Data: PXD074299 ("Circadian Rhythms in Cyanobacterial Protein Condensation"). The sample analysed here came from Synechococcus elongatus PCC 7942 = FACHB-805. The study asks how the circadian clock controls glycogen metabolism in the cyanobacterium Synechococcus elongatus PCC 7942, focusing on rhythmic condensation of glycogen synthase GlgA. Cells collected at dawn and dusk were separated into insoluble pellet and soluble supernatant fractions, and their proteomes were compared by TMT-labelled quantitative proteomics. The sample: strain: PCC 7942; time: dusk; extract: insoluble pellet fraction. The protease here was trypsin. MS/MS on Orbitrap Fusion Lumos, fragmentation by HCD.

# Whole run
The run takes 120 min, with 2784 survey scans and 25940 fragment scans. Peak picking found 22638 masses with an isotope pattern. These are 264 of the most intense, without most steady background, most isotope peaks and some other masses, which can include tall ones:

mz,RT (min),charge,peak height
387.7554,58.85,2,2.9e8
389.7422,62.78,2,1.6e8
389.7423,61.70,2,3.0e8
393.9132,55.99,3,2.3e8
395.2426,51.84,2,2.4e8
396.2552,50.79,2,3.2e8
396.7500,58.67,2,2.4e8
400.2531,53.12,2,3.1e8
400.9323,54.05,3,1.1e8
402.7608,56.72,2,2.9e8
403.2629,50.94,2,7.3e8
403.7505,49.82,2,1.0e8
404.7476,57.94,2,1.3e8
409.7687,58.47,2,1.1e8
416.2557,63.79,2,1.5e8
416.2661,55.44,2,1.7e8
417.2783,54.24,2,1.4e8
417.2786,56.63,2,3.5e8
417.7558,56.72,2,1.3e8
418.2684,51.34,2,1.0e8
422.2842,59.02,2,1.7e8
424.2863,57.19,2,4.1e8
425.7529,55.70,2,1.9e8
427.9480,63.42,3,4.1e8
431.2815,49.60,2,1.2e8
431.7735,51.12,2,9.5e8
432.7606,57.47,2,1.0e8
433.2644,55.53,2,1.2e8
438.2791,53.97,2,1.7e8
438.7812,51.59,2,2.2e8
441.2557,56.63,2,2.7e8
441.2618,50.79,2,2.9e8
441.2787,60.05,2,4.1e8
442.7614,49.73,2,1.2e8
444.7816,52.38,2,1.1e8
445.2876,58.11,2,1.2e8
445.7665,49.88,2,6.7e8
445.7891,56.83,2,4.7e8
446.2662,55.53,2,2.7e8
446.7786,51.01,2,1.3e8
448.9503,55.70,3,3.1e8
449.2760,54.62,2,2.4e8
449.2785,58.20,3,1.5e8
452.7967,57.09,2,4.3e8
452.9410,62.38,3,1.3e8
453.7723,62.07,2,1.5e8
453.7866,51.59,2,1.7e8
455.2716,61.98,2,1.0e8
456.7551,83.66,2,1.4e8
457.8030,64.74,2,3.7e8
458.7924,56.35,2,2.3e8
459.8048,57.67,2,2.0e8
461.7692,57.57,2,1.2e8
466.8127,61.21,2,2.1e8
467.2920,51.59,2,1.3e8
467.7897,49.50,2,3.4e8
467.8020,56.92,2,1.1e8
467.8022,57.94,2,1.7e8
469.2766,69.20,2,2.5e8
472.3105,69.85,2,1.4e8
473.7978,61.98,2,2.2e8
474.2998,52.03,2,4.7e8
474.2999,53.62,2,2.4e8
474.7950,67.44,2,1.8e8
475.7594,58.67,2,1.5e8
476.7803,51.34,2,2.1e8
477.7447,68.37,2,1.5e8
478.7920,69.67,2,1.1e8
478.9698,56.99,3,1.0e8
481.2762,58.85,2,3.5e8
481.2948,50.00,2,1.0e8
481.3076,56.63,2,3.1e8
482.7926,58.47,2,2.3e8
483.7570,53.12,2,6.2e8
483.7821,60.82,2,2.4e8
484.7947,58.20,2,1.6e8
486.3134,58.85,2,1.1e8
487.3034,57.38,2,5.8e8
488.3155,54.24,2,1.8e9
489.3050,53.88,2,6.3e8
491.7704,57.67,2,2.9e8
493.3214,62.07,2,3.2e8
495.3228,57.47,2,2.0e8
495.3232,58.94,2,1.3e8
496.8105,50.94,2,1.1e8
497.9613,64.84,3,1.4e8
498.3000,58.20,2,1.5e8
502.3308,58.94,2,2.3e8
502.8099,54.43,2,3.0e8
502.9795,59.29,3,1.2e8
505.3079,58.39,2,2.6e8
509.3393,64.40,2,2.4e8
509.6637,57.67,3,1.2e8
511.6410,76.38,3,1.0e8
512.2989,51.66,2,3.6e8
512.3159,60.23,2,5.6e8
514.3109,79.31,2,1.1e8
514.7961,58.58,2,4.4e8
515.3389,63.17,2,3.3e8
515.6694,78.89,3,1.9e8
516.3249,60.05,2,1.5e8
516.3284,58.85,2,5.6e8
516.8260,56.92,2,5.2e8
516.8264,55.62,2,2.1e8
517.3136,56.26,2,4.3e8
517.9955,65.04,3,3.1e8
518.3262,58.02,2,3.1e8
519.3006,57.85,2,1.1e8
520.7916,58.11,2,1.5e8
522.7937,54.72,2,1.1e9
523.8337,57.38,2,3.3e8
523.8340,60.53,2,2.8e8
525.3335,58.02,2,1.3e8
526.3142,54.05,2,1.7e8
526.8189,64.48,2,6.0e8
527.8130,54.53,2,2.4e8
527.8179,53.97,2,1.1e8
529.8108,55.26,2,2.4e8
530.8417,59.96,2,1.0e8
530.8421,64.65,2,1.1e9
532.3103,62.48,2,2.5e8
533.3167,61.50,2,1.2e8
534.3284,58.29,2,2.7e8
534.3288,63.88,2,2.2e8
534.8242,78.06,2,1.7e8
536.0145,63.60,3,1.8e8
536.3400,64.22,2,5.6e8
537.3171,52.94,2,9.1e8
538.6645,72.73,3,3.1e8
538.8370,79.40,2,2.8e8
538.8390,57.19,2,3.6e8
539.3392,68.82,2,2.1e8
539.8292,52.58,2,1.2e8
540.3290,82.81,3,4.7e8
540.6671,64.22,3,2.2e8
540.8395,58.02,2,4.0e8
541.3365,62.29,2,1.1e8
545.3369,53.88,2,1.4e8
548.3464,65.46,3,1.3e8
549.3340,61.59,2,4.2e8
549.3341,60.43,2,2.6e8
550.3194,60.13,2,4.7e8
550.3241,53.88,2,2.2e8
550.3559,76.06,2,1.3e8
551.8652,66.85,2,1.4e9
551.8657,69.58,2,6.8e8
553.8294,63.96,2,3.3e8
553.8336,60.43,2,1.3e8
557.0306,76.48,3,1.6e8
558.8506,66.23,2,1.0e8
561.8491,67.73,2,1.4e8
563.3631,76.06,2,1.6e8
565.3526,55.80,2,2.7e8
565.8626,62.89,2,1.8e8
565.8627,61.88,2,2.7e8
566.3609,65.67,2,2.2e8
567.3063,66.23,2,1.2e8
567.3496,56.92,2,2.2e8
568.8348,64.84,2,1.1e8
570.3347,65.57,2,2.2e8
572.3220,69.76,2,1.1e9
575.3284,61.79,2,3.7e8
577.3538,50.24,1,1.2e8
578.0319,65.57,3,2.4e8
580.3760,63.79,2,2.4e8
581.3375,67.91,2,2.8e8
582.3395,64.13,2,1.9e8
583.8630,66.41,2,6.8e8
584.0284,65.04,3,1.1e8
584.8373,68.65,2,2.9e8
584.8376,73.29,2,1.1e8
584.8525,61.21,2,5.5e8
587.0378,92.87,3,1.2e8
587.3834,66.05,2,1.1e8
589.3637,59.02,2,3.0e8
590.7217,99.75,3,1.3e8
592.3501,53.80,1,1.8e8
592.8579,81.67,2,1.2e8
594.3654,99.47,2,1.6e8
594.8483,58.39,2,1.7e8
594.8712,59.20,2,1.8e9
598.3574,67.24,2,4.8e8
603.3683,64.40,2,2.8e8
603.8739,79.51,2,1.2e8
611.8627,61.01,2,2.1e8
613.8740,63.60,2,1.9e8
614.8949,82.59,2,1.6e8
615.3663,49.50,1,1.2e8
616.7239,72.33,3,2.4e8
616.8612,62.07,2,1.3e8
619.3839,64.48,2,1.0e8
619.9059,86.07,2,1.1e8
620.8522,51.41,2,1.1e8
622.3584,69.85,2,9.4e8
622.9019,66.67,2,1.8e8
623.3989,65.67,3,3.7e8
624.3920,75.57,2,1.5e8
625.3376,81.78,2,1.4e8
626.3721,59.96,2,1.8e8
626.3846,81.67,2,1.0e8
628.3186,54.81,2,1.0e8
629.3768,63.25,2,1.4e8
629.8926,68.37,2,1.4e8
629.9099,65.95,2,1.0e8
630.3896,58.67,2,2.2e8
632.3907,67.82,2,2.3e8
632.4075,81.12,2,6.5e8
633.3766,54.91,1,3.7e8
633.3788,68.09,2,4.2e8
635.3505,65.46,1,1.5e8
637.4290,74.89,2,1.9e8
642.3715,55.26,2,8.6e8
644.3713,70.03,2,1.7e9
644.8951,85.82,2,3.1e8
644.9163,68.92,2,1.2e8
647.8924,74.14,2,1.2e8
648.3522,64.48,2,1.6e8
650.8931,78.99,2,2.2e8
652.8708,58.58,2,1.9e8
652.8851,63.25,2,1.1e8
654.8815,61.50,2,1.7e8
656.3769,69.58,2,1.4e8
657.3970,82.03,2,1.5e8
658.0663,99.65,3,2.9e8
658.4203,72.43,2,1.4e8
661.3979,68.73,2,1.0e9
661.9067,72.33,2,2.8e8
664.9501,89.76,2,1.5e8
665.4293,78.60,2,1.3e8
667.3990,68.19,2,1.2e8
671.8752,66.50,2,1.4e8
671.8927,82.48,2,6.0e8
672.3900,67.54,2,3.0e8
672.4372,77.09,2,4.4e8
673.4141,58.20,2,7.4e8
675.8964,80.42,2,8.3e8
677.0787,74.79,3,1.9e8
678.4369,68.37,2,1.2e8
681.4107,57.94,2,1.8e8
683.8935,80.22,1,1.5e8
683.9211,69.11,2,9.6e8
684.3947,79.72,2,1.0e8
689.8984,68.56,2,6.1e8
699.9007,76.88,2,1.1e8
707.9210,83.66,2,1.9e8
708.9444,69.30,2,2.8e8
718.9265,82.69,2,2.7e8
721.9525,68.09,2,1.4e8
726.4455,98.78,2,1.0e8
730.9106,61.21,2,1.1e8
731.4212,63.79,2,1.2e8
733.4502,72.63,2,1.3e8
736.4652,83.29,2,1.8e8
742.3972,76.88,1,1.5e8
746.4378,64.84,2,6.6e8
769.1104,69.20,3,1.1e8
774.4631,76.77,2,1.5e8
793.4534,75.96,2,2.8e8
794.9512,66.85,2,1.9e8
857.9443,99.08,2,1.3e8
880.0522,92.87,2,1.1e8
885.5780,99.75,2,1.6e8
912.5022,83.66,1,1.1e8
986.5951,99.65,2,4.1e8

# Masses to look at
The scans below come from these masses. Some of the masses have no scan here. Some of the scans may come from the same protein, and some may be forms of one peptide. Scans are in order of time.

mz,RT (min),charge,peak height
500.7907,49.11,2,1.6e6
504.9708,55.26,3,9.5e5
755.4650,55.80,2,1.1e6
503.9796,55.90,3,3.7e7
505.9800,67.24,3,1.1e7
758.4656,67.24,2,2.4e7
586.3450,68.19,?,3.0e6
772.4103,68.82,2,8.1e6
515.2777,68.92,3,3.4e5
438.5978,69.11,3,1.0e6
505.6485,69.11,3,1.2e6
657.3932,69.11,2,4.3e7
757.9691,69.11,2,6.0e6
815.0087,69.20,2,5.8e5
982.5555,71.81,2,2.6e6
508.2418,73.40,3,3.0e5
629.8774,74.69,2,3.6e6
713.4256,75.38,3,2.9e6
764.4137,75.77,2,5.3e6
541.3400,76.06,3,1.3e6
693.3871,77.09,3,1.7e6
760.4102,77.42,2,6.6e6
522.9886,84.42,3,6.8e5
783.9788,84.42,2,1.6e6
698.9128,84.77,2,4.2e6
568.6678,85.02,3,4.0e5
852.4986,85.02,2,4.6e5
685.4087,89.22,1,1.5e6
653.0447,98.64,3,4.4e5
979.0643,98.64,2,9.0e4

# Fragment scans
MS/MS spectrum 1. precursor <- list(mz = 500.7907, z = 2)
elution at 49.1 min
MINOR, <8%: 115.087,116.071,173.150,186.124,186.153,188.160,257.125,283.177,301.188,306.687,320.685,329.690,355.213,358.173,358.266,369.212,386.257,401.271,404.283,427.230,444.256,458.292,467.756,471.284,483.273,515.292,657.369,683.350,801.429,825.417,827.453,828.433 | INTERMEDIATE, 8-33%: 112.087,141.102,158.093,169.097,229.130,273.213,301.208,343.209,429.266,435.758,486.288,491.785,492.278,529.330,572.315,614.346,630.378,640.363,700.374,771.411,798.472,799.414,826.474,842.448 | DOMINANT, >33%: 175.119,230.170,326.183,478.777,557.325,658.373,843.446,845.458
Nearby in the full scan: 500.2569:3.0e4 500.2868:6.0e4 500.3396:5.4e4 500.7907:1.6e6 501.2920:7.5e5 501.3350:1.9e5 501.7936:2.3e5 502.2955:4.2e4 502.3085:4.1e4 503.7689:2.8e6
What it could be:
#1 [TMT6plex]-AQGATPAR (99%)
Source protein: Thiosulphate-binding protein (Synpcc7942_1686, Q31MK3)
Peaks accounted for:
mz,ion
175.119,y1
343.209,y3
444.256,y4
515.292,y5
572.315,y6
700.374,y7
301.208,b1
429.266,b2
486.288,b3
557.325,b4
658.373,b5
158.093,y1-NH3
229.130,y2-NH3
326.183,y3-NH3
427.230,y4-NH3
683.350,y7-NH3
640.363,b5-H2O
273.213,a1
401.271,a2
458.292,a3
529.330,a4
630.378,a5
491.785,parent-H2O²⁺
492.278,parent-NH3²⁺
141.102,PA-CO internal
169.097,PA internal
257.125,QGA internal
358.173,QGAT internal
112.087,imm R-NH3
230.170,tag ion

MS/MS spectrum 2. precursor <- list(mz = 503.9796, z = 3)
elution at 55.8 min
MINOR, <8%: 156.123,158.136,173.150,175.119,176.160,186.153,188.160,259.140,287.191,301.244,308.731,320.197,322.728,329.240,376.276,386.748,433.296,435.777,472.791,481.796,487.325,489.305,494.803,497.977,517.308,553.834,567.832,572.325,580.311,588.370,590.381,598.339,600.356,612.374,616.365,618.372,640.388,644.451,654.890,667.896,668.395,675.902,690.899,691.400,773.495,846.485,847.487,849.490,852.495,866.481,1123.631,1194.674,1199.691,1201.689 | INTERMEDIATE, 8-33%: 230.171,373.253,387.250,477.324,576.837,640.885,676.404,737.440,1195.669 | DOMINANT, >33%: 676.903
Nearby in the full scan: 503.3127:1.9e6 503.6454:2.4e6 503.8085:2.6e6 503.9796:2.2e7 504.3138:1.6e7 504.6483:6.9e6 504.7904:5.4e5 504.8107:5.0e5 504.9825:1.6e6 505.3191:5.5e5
What it could be:
#1 [TMT6plex]-GK[TMT6plex]EPYTK[TMT6plex] (99%)
Source protein: Aspartyl/glutamyl-tRNA(Asn/Gln) amidotransferase subunit B (gatB, Q31S19)
Peaks accounted for:
mz,ion
376.276,y1
477.324,y2
640.388,y3
737.440,y4
866.481,y5
612.374,y6²⁺
287.191,b1
644.451,b2
322.728,b2²⁺
773.495,b3
387.250,b3²⁺
435.777,b4²⁺
517.308,b5²⁺
567.832,b6²⁺
497.977,parent-H2O³⁺
230.171,tag ion

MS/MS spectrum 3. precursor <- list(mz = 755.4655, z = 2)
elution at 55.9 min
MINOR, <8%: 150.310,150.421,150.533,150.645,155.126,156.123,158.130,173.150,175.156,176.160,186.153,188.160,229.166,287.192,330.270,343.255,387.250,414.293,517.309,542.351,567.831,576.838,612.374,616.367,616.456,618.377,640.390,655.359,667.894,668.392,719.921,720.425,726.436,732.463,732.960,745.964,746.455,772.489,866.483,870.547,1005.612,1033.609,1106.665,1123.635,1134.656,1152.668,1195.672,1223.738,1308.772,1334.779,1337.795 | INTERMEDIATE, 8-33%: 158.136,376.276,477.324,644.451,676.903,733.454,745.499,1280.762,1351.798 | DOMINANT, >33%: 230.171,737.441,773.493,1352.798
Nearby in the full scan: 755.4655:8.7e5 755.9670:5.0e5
The same neutral mass as scan 2, at another charge and at about the same time. Recurring here: that scan's b5²⁺, b6²⁺, y1, y2, y3, y4, y5 and y6²⁺.
What it could be:
#1 [TMT6plex]-GK[TMT6plex]EPYTK[TMT6plex] (99%)
Source protein: Aspartyl/glutamyl-tRNA(Asn/Gln) amidotransferase subunit B (gatB, Q31S19)
Peaks accounted for:
mz,ion
376.276,y1
477.324,y2
640.390,y3
737.441,y4
866.483,y5
1223.738,y6
612.374,y6²⁺
287.192,b1
644.451,b2
773.493,b3
870.547,b4
1033.609,b5
517.309,b5²⁺
1134.656,b6
567.831,b6²⁺
616.456,a2
745.499,a3
1005.612,a5
1106.665,a6
746.455,parent-H2O²⁺
230.171,tag ion

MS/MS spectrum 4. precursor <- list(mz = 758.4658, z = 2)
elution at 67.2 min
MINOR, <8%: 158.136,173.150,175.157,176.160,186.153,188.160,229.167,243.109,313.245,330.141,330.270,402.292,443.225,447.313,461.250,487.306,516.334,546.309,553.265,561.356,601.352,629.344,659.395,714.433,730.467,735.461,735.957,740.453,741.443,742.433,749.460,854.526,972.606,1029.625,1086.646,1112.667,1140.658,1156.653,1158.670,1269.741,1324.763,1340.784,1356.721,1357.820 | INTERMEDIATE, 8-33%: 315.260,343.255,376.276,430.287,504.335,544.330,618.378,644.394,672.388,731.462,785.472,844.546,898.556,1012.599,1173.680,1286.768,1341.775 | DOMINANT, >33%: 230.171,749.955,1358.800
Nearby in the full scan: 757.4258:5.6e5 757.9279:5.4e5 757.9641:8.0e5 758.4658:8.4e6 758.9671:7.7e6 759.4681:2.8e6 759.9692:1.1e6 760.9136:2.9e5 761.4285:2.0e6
What it could be:
#1 [TMT6plex]-LSNQILNQK[TMT6plex] (99%)
Source protein: Aspartyl/glutamyl-tRNA(Asn/Gln) amidotransferase subunit B (gatB, Q31S19)
Peaks accounted for:
mz,ion
376.276,y1
504.335,y2
618.378,y3
731.462,y4
844.546,y5
972.606,y6
1086.646,y7
1173.680,y8
343.255,b1
430.287,b2
544.330,b3
672.388,b4
785.472,b5
898.556,b6
1012.599,b7
1140.658,b8
487.306,y2-NH3
601.352,y3-NH3
714.433,y4-NH3
1156.653,y8-NH3
315.260,a1
402.292,a2
516.334,a3
644.394,a4
1112.667,a8
749.460,parent-H2O²⁺
749.955,parent-NH3²⁺
243.109,NQ internal
330.141,SNQ internal
443.225,SNQI internal
230.171,tag ion

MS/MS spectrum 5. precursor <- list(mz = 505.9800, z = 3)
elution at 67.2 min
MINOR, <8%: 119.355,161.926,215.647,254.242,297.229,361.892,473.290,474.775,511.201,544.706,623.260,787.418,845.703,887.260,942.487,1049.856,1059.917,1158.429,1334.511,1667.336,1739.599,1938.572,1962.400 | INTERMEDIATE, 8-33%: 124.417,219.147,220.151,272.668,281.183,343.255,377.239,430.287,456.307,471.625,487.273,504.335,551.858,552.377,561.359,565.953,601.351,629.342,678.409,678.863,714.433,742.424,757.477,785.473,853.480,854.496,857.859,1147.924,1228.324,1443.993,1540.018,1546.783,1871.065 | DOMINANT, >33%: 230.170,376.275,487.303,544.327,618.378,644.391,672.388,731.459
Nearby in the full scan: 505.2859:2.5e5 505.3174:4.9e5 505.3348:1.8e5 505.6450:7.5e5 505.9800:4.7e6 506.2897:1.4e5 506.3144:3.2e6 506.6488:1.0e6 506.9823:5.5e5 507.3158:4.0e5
Same neutral mass as scan 4, in a different charge state and at about the same time. Recurring here: that scan's b2, b3, b4, b5, y1, y2, y3 and y4.
What it could be:
#1 [TMT6plex]-LSNQILNQK[TMT6plex] (99%)
Source protein: Aspartyl/glutamyl-tRNA(Asn/Gln) amidotransferase subunit B (gatB, Q31S19)
Peaks accounted for:
mz,ion
376.275,y1
504.335,y2
618.378,y3
731.459,y4
343.255,b1
430.287,b2
544.327,b3
672.388,b4
785.473,b5
487.303,y2-NH3
601.351,y3-NH3
714.433,y4-NH3
644.391,a4
757.477,a5
230.170,tag ion

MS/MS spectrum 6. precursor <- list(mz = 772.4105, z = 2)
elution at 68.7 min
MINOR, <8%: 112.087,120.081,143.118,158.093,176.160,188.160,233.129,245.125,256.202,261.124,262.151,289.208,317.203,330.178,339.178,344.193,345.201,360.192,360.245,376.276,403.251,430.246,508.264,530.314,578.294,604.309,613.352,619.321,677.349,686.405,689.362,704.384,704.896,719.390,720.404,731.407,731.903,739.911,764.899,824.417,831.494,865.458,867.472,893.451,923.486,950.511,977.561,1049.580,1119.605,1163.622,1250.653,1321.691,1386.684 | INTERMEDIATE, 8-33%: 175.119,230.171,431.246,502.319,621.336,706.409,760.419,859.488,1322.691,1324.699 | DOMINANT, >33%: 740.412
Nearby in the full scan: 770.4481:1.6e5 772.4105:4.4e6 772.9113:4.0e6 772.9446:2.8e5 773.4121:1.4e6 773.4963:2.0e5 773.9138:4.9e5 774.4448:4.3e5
What it could be:
#1 [TMT6plex]-SNVM[Oxidation]FVPYVSR (99%)
Source protein: NAD(P)H-quinone oxidoreductase subunit H (ndhH, Q31ME6)
Peaks accounted for:
mz,ion
175.119,y1
262.151,y2
621.336,y5
720.404,y6
867.472,y7
317.203,b1
431.246,b2
530.314,b3
677.349,b4
824.417,b5
923.486,b6
158.093,y1-NH3
245.125,y2-NH3
344.193,y3-NH3
604.309,y5-NH3
950.511,y8-CH4SO
1049.580,y9-CH4SO
1163.622,y10-CH4SO
613.352,b4-CH4SO
760.419,b5-CH4SO
859.488,b6-CH4SO
1119.605,b8-CH4SO
289.208,a1
403.251,a2
502.319,a3
740.412,parent-CH4SO²⁺
360.192,VPY internal
112.087,imm R-NH3
120.081,imm F
230.171,tag ion

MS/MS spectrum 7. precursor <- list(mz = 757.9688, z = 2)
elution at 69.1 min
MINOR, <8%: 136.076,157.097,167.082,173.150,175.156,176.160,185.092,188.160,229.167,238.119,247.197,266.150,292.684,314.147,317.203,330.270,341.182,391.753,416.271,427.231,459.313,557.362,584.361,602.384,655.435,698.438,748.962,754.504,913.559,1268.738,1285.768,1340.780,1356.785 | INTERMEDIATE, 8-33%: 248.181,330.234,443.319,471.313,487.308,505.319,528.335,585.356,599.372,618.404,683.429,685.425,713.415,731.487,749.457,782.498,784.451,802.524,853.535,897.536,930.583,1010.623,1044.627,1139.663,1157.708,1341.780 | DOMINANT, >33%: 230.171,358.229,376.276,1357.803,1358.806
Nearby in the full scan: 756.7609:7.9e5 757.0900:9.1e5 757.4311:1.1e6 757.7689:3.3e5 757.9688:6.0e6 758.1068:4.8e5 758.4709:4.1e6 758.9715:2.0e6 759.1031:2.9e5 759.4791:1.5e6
What it could be:
#1 [TMT6plex]-QLNQALLEK[TMT6plex] (99%)
Source protein: Ornithine carbamoyltransferase (argF, Q935Y4)
Peaks accounted for:
mz,ion
376.276,y1
505.319,y2
618.404,y3
731.487,y4
802.524,y5
930.583,y6
1044.627,y7
1157.708,y8
358.229,b1
471.313,b2
585.356,b3
713.415,b4
784.451,b5
897.536,b6
1010.623,b7
1139.663,b8
487.308,y2-H2O
913.559,y6-NH3
330.234,a1
443.319,a2
557.362,a3
685.425,a4
748.962,parent-H2O²⁺
749.457,parent-NH3²⁺
314.147,NQA internal
427.231,LNQA internal
230.171,tag ion

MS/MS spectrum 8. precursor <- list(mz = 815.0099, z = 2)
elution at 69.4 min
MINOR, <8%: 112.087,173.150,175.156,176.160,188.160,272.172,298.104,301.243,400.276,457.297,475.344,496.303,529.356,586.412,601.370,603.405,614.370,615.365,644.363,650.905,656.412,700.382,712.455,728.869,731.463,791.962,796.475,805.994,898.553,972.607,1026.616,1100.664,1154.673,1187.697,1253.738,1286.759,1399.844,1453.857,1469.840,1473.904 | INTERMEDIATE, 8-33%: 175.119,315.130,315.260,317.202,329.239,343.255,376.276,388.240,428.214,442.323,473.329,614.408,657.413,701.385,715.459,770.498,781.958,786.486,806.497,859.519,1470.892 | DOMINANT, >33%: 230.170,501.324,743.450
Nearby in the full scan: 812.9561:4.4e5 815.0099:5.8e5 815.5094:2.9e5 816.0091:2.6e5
What it could be:
#1 [TMT6plex]-LVSQLQQQVK[TMT6plex] (99%)
Source protein: Uncharacterized protein (Synpcc7942_2039, Q31LK0)
Peaks accounted for:
mz,ion
376.276,y1
475.344,y2
603.405,y3
731.463,y4
859.519,y5
972.607,y6
1100.664,y7
1187.697,y8
1286.759,y9
343.255,b1
442.323,b2
529.356,b3
657.413,b4
770.498,b5
898.553,b6
1026.616,b7
1154.673,b8
1253.738,b9
315.260,a1
806.497,parent-NH3²⁺
230.170,tag ion

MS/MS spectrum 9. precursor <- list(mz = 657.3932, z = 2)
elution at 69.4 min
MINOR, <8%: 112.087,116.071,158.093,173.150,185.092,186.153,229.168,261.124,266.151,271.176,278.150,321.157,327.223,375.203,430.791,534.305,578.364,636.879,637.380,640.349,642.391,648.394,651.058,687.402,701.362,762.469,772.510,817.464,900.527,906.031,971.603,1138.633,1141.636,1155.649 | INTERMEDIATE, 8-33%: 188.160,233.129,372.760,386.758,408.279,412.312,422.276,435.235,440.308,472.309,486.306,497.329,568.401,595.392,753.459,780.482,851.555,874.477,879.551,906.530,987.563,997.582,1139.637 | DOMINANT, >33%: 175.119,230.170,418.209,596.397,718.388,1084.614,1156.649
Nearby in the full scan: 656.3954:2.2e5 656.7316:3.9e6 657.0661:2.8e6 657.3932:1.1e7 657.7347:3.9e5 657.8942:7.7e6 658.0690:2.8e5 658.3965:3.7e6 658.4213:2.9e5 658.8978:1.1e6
What it could be:
#1 [TMT6plex]-PIGVPSVPYR (99%)
Source protein: ATP-dependent Clp protease proteolytic subunit 3 (clpP3, Q9L4P3)
Peaks accounted for:
mz,ion
175.119,y1
435.235,y3
534.305,y4
718.388,y6
817.464,y7
874.477,y8
987.563,y9
327.223,b1
440.308,b2
497.329,b3
596.397,b4
780.482,b6
879.551,b7
158.093,y1-NH3
321.157,y2-NH3
418.209,y3-NH3
701.362,y6-NH3
762.469,b6-H2O
412.312,a2
568.401,a4
851.555,a7
648.394,parent-H2O²⁺
185.092,PS internal
233.129,PY-CO internal
261.124,PY internal
112.087,imm R-NH3
230.170,tag ion

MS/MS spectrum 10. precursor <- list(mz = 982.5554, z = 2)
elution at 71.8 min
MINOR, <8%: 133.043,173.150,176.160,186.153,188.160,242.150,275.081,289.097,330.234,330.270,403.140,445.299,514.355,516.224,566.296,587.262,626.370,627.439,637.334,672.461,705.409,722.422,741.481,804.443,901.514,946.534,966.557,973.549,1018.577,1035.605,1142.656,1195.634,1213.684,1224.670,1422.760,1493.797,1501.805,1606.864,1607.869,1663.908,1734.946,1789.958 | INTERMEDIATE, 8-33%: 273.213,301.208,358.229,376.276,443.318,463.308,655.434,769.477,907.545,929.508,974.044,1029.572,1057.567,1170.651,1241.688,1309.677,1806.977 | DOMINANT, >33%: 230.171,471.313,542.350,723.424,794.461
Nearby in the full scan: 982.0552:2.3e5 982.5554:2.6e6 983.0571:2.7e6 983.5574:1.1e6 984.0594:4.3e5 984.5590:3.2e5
What it could be:
#1 [TMT6plex]-AGLALNC[Carbamidomethyl]QIAPYSK[TMT6plex] (99%)
Source protein: Aspartyl/glutamyl-tRNA(Asn/Gln) amidotransferase subunit B (gatB, Q31S19)
Peaks accounted for:
mz,ion
376.276,y1
463.308,y2
626.370,y3
723.424,y4
794.461,y5
907.545,y6
1035.605,y7
1195.634,y8
1309.677,y9
1422.760,y10
1493.797,y11
1663.908,y13
301.208,b1
358.229,b2
471.313,b3
542.350,b4
655.434,b5
769.477,b6
929.508,b7
1057.567,b8
1170.651,b9
1241.688,b10
1501.805,b12
445.299,y2-H2O
705.409,y4-H2O
1018.577,y7-NH3
1224.670,b10-NH3
273.213,a1
330.234,a2
443.318,a3
514.355,a4
627.439,a5
741.481,a6
901.514,a7
1029.572,a8
1142.656,a9
1213.684,a10
973.549,parent-H2O²⁺
974.044,parent-NH3²⁺
242.150,QI internal
275.081,NC[Carbamidomethyl] internal
289.097,C[Carbamidomethyl]Q internal
403.140,NC[Carbamidomethyl]Q internal
516.224,LNC[Carbamidomethyl]Q internal
133.043,imm C(cam)
230.171,tag ion

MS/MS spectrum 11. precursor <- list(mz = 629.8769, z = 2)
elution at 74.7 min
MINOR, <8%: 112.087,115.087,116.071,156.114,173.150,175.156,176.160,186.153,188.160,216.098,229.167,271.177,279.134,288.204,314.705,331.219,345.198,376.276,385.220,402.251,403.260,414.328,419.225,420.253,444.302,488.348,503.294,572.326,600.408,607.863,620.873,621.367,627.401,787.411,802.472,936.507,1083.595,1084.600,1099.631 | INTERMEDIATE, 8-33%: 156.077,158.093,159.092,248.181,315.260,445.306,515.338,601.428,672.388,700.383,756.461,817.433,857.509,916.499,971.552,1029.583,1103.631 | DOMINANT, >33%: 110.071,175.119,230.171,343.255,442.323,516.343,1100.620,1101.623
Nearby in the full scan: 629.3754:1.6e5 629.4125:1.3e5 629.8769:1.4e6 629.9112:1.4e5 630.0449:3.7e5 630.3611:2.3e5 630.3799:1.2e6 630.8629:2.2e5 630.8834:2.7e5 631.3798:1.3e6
What it could be:
#1 [TMT6plex]-LVWQTNLR (99%)
Source protein: Uncharacterized protein (Synpcc7942_1890, Q31LZ9)
Peaks accounted for:
mz,ion
175.119,y1
288.204,y2
402.251,y3
503.294,y4
817.433,y6
916.499,y7
343.255,b1
442.323,b2
756.461,b4
857.509,b5
971.552,b6
158.093,y1-NH3
271.177,y2-NH3
385.220,y3-NH3
315.260,a1
414.328,a2
600.408,a3
620.873,parent-H2O²⁺
621.367,parent-NH3²⁺
112.087,imm R-NH3
159.092,imm W
230.171,tag ion

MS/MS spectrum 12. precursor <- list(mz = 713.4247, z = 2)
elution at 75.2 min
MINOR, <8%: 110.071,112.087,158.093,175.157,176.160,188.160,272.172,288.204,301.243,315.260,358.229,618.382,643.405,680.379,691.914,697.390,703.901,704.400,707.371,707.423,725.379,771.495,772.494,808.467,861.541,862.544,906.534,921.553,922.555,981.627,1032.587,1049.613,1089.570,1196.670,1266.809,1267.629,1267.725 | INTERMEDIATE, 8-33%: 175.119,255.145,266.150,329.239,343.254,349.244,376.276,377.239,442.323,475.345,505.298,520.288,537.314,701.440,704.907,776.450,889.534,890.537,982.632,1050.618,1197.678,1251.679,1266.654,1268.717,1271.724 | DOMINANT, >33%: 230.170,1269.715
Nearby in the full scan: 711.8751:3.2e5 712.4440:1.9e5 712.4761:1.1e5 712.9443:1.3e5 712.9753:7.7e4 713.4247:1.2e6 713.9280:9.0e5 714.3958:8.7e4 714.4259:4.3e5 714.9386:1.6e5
What it could be:
#1 [TMT6plex]-FQLTGIPPAPR (99%)
Source protein: Chaperone protein dnaK1 (dnaK1, P50020) (or a close relative)
Peaks accounted for:
mz,ion
175.119,y1
272.172,y2
537.314,y5
707.423,y7
808.467,y8
921.553,y9
1049.613,y10
377.239,b1
505.298,b2
618.382,b3
776.450,b5
889.534,b6
158.093,y1-NH3
255.145,y2-NH3
520.288,y5-NH3
1032.587,y10-NH3
349.244,a1
861.541,a6
704.907,parent-NH3²⁺
266.150,PPA internal
112.087,imm R-NH3
230.170,tag ion
922.555,y9 iso1

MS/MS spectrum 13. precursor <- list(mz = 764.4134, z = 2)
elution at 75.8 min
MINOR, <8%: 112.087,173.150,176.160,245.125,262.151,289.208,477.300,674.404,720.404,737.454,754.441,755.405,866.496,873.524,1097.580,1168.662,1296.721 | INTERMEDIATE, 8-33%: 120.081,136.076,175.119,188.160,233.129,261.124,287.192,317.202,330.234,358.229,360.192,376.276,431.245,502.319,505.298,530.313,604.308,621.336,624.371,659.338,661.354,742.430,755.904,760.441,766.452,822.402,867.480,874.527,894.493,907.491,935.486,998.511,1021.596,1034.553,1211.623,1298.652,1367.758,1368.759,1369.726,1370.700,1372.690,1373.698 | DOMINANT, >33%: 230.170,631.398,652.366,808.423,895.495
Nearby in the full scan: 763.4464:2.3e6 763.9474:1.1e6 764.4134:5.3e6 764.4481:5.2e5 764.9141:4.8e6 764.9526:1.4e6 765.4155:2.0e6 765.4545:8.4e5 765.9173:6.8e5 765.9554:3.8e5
Compared with scan 6, this peptide measures about 15.99 Da lighter. Recurring here: that scan's b1, b2, b3, y1, y2, y5, y6 and y7. Moved by the same mass: that scan's b4 to 661.354, b5 to 808.423, b6 to 907.491.
What it could be:
#1 [TMT6plex]-SNVMFVPYVSR (99%)
Source protein: NAD(P)H-quinone oxidoreductase subunit H (ndhH, Q31ME6)
Peaks accounted for:
mz,ion
175.119,y1
262.151,y2
621.336,y5
720.404,y6
867.480,y7
998.511,y8
1097.580,y9
1211.623,y10
317.202,b1
431.245,b2
530.313,b3
661.354,b4
808.423,b5
907.491,b6
245.125,y2-NH3
604.308,y5-NH3
289.208,a1
502.319,a3
755.405,parent-H2O²⁺
755.904,parent-NH3²⁺
360.192,VPY internal
112.087,imm R-NH3
120.081,imm F
136.076,imm Y
230.170,tag ion
Likely interfering peptide: [TMT6plex]-GAFFIEPGTK[TMT6plex], charge 2, m/z 762.95; its peaks: b2 358.229, y1 376.276, b3 505.298, y4 631.398, b4 652.366, y5 760.441, y6 873.524, b6 894.493

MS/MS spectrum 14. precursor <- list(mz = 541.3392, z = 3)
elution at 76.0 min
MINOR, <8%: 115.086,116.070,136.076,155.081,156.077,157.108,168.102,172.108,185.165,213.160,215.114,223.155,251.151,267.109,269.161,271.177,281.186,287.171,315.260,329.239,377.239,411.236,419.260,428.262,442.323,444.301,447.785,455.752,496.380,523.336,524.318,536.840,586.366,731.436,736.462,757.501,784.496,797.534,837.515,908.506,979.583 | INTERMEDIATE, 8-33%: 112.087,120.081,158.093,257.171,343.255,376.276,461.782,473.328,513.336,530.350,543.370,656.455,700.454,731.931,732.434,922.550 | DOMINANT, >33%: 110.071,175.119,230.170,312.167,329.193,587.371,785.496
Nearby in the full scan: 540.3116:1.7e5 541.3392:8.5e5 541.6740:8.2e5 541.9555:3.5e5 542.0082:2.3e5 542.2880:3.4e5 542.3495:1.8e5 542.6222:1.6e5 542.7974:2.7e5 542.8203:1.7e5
What it could be:
#1 [TMT6plex]-LTVLEHLGGPK[TMT6plex] (99%)
Source protein: Precorrin-6Y C5,15-methyltransferase (Decarboxylating) (Synpcc7942_1850, Q31M39)
Peaks accounted for:
mz,ion
376.276,y1
473.328,y2
530.350,y3
587.371,y4
700.454,y5
837.515,y6
419.260,y6²⁺
343.255,b1
444.301,b2
543.370,b3
656.455,b4
785.496,b5
922.550,b6
461.782,b6²⁺
315.260,a1
757.501,a5
110.071,imm H
230.170,tag ion

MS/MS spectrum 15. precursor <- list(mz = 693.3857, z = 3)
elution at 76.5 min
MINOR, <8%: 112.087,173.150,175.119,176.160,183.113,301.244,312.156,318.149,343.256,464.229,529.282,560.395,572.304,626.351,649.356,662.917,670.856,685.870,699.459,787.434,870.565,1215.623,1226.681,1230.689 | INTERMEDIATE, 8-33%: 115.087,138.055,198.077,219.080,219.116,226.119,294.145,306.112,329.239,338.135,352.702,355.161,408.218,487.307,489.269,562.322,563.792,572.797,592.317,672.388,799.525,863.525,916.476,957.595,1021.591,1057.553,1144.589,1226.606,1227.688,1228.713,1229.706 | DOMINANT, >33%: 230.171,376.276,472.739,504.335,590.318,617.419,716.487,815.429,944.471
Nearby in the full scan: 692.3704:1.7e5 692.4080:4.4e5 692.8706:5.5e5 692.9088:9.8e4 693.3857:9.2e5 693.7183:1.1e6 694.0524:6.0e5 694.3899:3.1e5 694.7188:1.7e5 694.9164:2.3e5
What it could be:
#1 [TMT6plex]-VC[Carbamidomethyl]TPQEISAM[Oxidation]VLQK[TMT6plex] (99%)
Source protein: Chaperone protein dnaK1 (dnaK1, P50020) (or a close relative)
Peaks accounted for:
mz,ion
376.276,y1
504.335,y2
617.419,y3
716.487,y4
863.525,y5
1021.591,y7
329.239,b1
489.269,b2
590.318,b3
815.429,b5
944.471,b6
1057.553,b7
1144.589,b8
1215.623,b9
487.307,y2-NH3
699.459,y4-NH3
799.525,y5-CH4SO
870.565,y6-CH4SO
957.595,y7-CH4SO
572.304,b3-H2O
301.244,a1
562.322,a3
787.434,a5
916.476,a6
219.080,AM[Oxidation] internal
226.119,PQ internal
306.112,SAM[Oxidation] internal
318.149,AM[Oxidation]V internal
355.161,PQE internal
230.171,tag ion

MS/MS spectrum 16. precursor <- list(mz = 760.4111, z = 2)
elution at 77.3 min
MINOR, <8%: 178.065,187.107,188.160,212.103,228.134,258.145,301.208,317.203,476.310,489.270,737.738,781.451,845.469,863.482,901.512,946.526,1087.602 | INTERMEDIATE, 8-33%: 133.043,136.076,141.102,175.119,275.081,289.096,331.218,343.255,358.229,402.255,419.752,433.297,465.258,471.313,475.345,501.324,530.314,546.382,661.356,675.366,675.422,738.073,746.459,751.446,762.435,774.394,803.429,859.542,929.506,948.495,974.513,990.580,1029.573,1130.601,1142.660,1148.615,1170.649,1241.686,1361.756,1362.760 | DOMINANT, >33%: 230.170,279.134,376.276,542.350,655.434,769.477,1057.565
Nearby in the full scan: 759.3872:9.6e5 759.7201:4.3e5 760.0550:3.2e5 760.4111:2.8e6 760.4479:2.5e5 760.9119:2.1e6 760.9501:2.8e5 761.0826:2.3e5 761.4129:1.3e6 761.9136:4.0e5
Against scan 10, this peptide measures about 444.29 Da lighter. Shared peaks include scan 10's b3, b4, b5, b6, b7, b8, b9 and b10. Moved by the same mass: that scan's y4 to 279.134 (y2 here).
What it could be:
#1 [TMT6plex]-AGLALNC[Carbamidomethyl]QIAPY (99%)
Source protein: Aspartyl/glutamyl-tRNA(Asn/Gln) amidotransferase subunit B (gatB, Q31S19)
Peaks accounted for:
mz,ion
279.134,y2
301.208,b1
358.229,b2
471.313,b3
542.350,b4
655.434,b5
769.477,b6
929.506,b7
1057.565,b8
1170.649,b9
1241.686,b10
901.512,a7
1029.573,a8
1142.660,a9
133.043,imm C(cam)
136.076,imm Y
230.170,tag ion

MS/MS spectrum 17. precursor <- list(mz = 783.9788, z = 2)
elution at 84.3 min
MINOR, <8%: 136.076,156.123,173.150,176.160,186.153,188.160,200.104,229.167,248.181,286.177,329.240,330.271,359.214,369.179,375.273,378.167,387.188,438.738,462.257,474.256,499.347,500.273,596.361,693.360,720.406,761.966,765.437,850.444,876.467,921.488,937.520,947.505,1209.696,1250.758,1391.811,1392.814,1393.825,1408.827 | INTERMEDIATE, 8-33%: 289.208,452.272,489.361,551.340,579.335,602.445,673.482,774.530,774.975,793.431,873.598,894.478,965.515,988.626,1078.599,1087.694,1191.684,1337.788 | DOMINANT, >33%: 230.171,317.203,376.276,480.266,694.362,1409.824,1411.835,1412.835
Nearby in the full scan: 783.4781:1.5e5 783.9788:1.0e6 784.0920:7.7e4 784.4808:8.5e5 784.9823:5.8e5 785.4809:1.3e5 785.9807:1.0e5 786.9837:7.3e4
What it could be:
#1 [TMT6plex]-SYVDVTALLK[TMT6plex] (99%)
Source protein: Extracellular solute-binding protein, family 3 (Synpcc7942_0076, Q31S61)
Peaks accounted for:
mz,ion
376.276,y1
489.361,y2
602.445,y3
673.482,y4
774.530,y5
873.598,y6
988.626,y7
1087.694,y8
1250.758,y9
317.203,b1
480.266,b2
579.335,b3
694.362,b4
793.431,b5
894.478,b6
965.515,b7
1078.599,b8
1191.684,b9
462.257,b2-H2O
876.467,b6-H2O
947.505,b7-H2O
289.208,a1
452.272,a2
551.340,a3
765.437,a5
937.520,a7
774.975,parent-H2O²⁺
286.177,TAL internal
378.167,YVD internal
387.188,DVTA internal
136.076,imm Y
230.171,tag ion

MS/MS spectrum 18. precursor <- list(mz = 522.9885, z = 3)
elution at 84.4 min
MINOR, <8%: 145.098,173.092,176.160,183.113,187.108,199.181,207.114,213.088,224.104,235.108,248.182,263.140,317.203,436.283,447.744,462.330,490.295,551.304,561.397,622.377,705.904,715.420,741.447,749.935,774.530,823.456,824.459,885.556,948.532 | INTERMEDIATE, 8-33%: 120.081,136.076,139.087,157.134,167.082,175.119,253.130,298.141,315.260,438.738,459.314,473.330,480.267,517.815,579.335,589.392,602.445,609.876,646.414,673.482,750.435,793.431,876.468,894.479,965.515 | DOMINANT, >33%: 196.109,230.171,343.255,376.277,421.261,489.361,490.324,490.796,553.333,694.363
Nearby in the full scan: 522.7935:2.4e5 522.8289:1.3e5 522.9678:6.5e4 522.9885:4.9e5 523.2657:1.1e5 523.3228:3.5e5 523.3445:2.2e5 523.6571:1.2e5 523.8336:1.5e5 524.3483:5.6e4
The same neutral mass as scan 17, in a different charge state and at about the same time. The peaks in common include that scan's b5, b6, b7, y1, y2, y3, y4 and y5.
What it could be:
#1 [TMT6plex]-SYVDVTALLK[TMT6plex] (99%)
Source protein: Extracellular solute-binding protein, family 3 (Synpcc7942_0076, Q31S61)
Peaks accounted for:
mz,ion
376.277,y1
489.361,y2
602.445,y3
673.482,y4
774.530,y5
317.203,b1
480.267,b2
579.335,b3
694.363,b4
793.431,b5
894.479,b6
965.515,b7
876.468,b6-H2O
136.076,imm Y
230.171,tag ion

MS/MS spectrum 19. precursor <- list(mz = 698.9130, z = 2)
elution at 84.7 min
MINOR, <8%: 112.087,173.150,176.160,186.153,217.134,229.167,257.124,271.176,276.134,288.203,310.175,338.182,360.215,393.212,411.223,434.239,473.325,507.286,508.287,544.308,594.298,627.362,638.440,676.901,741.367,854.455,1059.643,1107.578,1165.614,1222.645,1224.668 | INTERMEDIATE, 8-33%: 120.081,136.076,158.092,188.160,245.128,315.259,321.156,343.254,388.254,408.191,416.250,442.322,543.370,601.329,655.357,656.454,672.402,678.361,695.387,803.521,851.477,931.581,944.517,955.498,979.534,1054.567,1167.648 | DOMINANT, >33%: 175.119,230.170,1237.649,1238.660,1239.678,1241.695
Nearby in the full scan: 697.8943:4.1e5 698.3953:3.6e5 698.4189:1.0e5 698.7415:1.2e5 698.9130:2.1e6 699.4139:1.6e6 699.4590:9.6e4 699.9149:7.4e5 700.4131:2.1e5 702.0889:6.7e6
What it could be:
#1 [TMT6plex]-LVTLFQQYR (99%)
Source protein: Cyanobacterial aminoacyl-tRNA synthetase CAAD domain-containing protein (Synpcc7942_1832, Q31M57)
Peaks accounted for:
mz,ion
175.119,y1
338.182,y2
594.298,y4
741.367,y5
854.455,y6
955.498,y7
1054.567,y8
343.254,b1
442.322,b2
543.370,b3
656.454,b4
803.521,b5
931.581,b6
1059.643,b7
158.092,y1-NH3
321.156,y2-NH3
638.440,b4-H2O
315.259,a1
112.087,imm R-NH3
120.081,imm F
136.076,imm Y
230.170,tag ion
Likely interfering peptide: [TMT6plex]-WQGVPFYLR, charge 2, m/z 697.89; its peaks: y2 288.203, b2 544.308, b3 601.329, y5 695.387, y7 851.477, b6 944.517, y8 979.534, b7 1107.578

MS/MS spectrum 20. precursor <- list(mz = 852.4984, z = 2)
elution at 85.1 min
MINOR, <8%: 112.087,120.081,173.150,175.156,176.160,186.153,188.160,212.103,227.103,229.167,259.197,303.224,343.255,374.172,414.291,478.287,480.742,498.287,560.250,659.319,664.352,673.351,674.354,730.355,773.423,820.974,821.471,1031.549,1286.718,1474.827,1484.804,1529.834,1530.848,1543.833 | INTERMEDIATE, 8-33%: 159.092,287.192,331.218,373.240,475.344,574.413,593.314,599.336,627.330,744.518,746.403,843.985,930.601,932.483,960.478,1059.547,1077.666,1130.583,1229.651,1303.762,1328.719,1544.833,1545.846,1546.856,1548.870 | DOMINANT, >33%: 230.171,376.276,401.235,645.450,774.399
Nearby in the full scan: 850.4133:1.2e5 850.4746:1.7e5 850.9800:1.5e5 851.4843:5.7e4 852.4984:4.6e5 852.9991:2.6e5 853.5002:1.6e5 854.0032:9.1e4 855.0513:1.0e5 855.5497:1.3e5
What it could be:
#1 [TMT6plex]-GNPEFWVAVVK[TMT6plex] (99%)
Source protein: Large ribosomal subunit protein uL16 (rplP, Q31L14)
Peaks accounted for:
mz,ion
376.276,y1
475.344,y2
574.413,y3
645.450,y4
744.518,y5
930.601,y6
1077.666,y7
1303.762,y9
287.192,b1
401.235,b2
498.287,b3
627.330,b4
774.399,b5
960.478,b6
1059.547,b7
1130.583,b8
1229.651,b9
1328.719,b10
259.197,a1
373.240,a2
599.336,a4
746.403,a5
932.483,a6
1031.549,a7
843.985,parent-NH3²⁺
212.103,NP internal
227.103,PE internal
374.172,PEF internal
560.250,PEFW internal
659.319,PEFWV internal
730.355,PEFWVA internal
120.081,imm F
159.092,imm W
230.171,tag ion

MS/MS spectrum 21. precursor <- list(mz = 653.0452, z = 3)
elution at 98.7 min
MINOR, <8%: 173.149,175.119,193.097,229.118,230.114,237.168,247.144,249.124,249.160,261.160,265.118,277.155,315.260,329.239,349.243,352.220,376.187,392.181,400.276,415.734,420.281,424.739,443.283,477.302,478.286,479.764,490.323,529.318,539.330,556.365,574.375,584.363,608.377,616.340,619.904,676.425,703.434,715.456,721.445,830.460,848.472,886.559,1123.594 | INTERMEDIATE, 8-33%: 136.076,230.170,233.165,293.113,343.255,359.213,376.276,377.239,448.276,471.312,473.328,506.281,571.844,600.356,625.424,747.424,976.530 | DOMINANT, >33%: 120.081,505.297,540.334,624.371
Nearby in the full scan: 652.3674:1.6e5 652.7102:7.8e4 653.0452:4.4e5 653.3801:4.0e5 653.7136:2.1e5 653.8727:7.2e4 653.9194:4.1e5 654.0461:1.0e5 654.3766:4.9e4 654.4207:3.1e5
What it could be:
#1 [TMT6plex]-VAEAFTQFLFTPK[TMT6plex] (99%)
Source protein: Thiosulphate-binding protein (Synpcc7942_1686, Q31MK3)
Peaks accounted for:
mz,ion
376.276,y1
473.328,y2
237.168,y2²⁺
574.375,y3
721.445,y4
329.239,b1
400.276,b2
529.318,b3
600.356,b4
747.424,b5
848.472,b6
976.530,b7
1123.594,b8
556.365,y3-H2O
703.434,y4-H2O
352.220,y4-H2O²⁺
830.460,b6-H2O
120.081,imm F
230.170,tag ion

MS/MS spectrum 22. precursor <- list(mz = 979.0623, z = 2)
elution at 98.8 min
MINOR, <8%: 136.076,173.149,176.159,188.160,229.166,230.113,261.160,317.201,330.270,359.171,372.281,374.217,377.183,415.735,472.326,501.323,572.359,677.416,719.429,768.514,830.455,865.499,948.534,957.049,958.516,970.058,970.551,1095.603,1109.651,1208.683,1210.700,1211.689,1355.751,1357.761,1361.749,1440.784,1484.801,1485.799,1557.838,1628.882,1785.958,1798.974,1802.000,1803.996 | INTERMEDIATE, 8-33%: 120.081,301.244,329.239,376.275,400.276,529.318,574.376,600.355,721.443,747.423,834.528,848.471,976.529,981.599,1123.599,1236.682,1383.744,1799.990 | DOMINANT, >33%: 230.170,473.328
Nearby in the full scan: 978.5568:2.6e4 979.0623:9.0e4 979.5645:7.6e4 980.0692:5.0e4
Same neutral mass as scan 21, in a different charge state and at about the same time. Shared peaks include scan 21's b5, b6, b7, b8, y1, y2, y3 and y4.
What it could be:
#1 [TMT6plex]-VAEAFTQFLFTPK[TMT6plex] (99%)
Source protein: Thiosulphate-binding protein (Synpcc7942_1686, Q31MK3)
Peaks accounted for:
mz,ion
376.275,y1
473.328,y2
574.376,y3
721.443,y4
834.528,y5
981.599,y6
1109.651,y7
1210.700,y8
1357.761,y9
1557.838,y11
1628.882,y12
329.239,b1
400.276,b2
529.318,b3
600.355,b4
747.423,b5
848.471,b6
976.529,b7
1123.599,b8
1236.682,b9
1383.744,b10
1484.801,b11
830.455,b6-H2O
958.516,b7-H2O
301.244,a1
372.281,a2
501.323,a3
572.359,a4
719.429,a5
948.534,a7
1095.603,a8
1208.683,a9
1355.751,a10
970.058,parent-H2O²⁺
970.551,parent-NH3²⁺
230.113,TQ internal
261.160,FL internal
359.171,FTQ-H2O internal
377.183,FTQ internal
120.081,imm F
230.170,tag ion
1211.689,y8 iso1
1485.799,b11 iso1

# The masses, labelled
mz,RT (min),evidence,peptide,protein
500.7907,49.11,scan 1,[TMT6plex]-AQGATPAR,Thiosulphate-binding protein (Q31MK3)
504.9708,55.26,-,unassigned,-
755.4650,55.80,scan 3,[TMT6plex]-GK[TMT6plex]EPYTK[TMT6plex],gatB
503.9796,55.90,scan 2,[TMT6plex]-GK[TMT6plex]EPYTK[TMT6plex],gatB
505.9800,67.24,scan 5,[TMT6plex]-LSNQILNQK[TMT6plex],gatB
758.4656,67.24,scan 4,[TMT6plex]-LSNQILNQK[TMT6plex],gatB
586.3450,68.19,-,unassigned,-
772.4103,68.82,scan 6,[TMT6plex]-SNVM[Oxidation]FVPYVSR,ndhH
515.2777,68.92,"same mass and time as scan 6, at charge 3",[TMT6plex]-SNVM[Oxidation]FVPYVSR,ndhH
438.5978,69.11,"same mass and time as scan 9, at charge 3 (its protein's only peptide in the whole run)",[TMT6plex]-PIGVPSVPYR,clpP3 (rests on one peptide)
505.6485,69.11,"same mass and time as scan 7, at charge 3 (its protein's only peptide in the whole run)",[TMT6plex]-QLNQALLEK[TMT6plex],argF (rests on one peptide)
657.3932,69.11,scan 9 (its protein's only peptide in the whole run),[TMT6plex]-PIGVPSVPYR,clpP3 (rests on one peptide)
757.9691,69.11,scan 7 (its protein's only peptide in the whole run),[TMT6plex]-QLNQALLEK[TMT6plex],argF (rests on one peptide)
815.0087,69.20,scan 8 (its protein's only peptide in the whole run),[TMT6plex]-LVSQLQQQVK[TMT6plex],Uncharacterized protein (Q31LK0) (rests on one peptide)
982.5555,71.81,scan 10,[TMT6plex]-AGLALNC[Carbamidomethyl]QIAPYSK[TMT6plex],gatB
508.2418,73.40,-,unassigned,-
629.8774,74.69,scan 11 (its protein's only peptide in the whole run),[TMT6plex]-LVWQTNLR,Uncharacterized protein (Q31LZ9) (rests on one peptide)
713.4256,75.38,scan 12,[TMT6plex]-FQLTGIPPAPR,dnaK1 (or a close relative)
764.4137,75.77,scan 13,[TMT6plex]-SNVMFVPYVSR,ndhH
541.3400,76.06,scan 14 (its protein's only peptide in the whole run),[TMT6plex]-LTVLEHLGGPK[TMT6plex],"Precorrin-6Y C5,15-methyltransferase (Decarboxylating) (Q31M39) (rests on one peptide)"
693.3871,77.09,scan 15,[TMT6plex]-VC[Carbamidomethyl]TPQEISAM[Oxidation]VLQK[TMT6plex],dnaK1 (or a close relative)
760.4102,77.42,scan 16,[TMT6plex]-AGLALNC[Carbamidomethyl]QIAPY,gatB
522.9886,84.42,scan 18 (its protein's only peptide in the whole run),[TMT6plex]-SYVDVTALLK[TMT6plex],"Extracellular solute-binding protein, family 3 (Q31S61) (rests on one peptide)"
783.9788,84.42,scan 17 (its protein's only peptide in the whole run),[TMT6plex]-SYVDVTALLK[TMT6plex],"Extracellular solute-binding protein, family 3 (Q31S61) (rests on one peptide)"
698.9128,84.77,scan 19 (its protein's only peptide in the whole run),[TMT6plex]-LVTLFQQYR,Cyanobacterial aminoacyl-tRNA synthetase CAAD domain-containing protein (Q31M57) (rests on one peptide)
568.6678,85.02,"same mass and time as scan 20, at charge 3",[TMT6plex]-GNPEFWVAVVK[TMT6plex],rplP
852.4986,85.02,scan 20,[TMT6plex]-GNPEFWVAVVK[TMT6plex],rplP
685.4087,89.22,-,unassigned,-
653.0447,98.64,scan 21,[TMT6plex]-VAEAFTQFLFTPK[TMT6plex],Thiosulphate-binding protein (Q31MK3)
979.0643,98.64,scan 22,[TMT6plex]-VAEAFTQFLFTPK[TMT6plex],Thiosulphate-binding protein (Q31MK3)

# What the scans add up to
- Scans 1, 21 and 22: 2 peptides of Thiosulphate-binding protein (Synpcc7942_1686, Q31MK3). These scans cover residues 179-186 and 267-279 of its 341 residues.
- Scans 2, 3, 4, 5, 10 and 16: 4 peptides of Aspartyl/glutamyl-tRNA(Asn/Gln) amidotransferase subunit B (gatB, Q31S19). These scans cover residues 70-83, 121-127 and 483-491 of its 494 residues.
- Scans 12 and 15: 2 peptides of Chaperone protein dnaK1 (dnaK1, P50020). These scans cover residues 107-120 and 456-466 of its 655 residues. Each could also come from a close relative.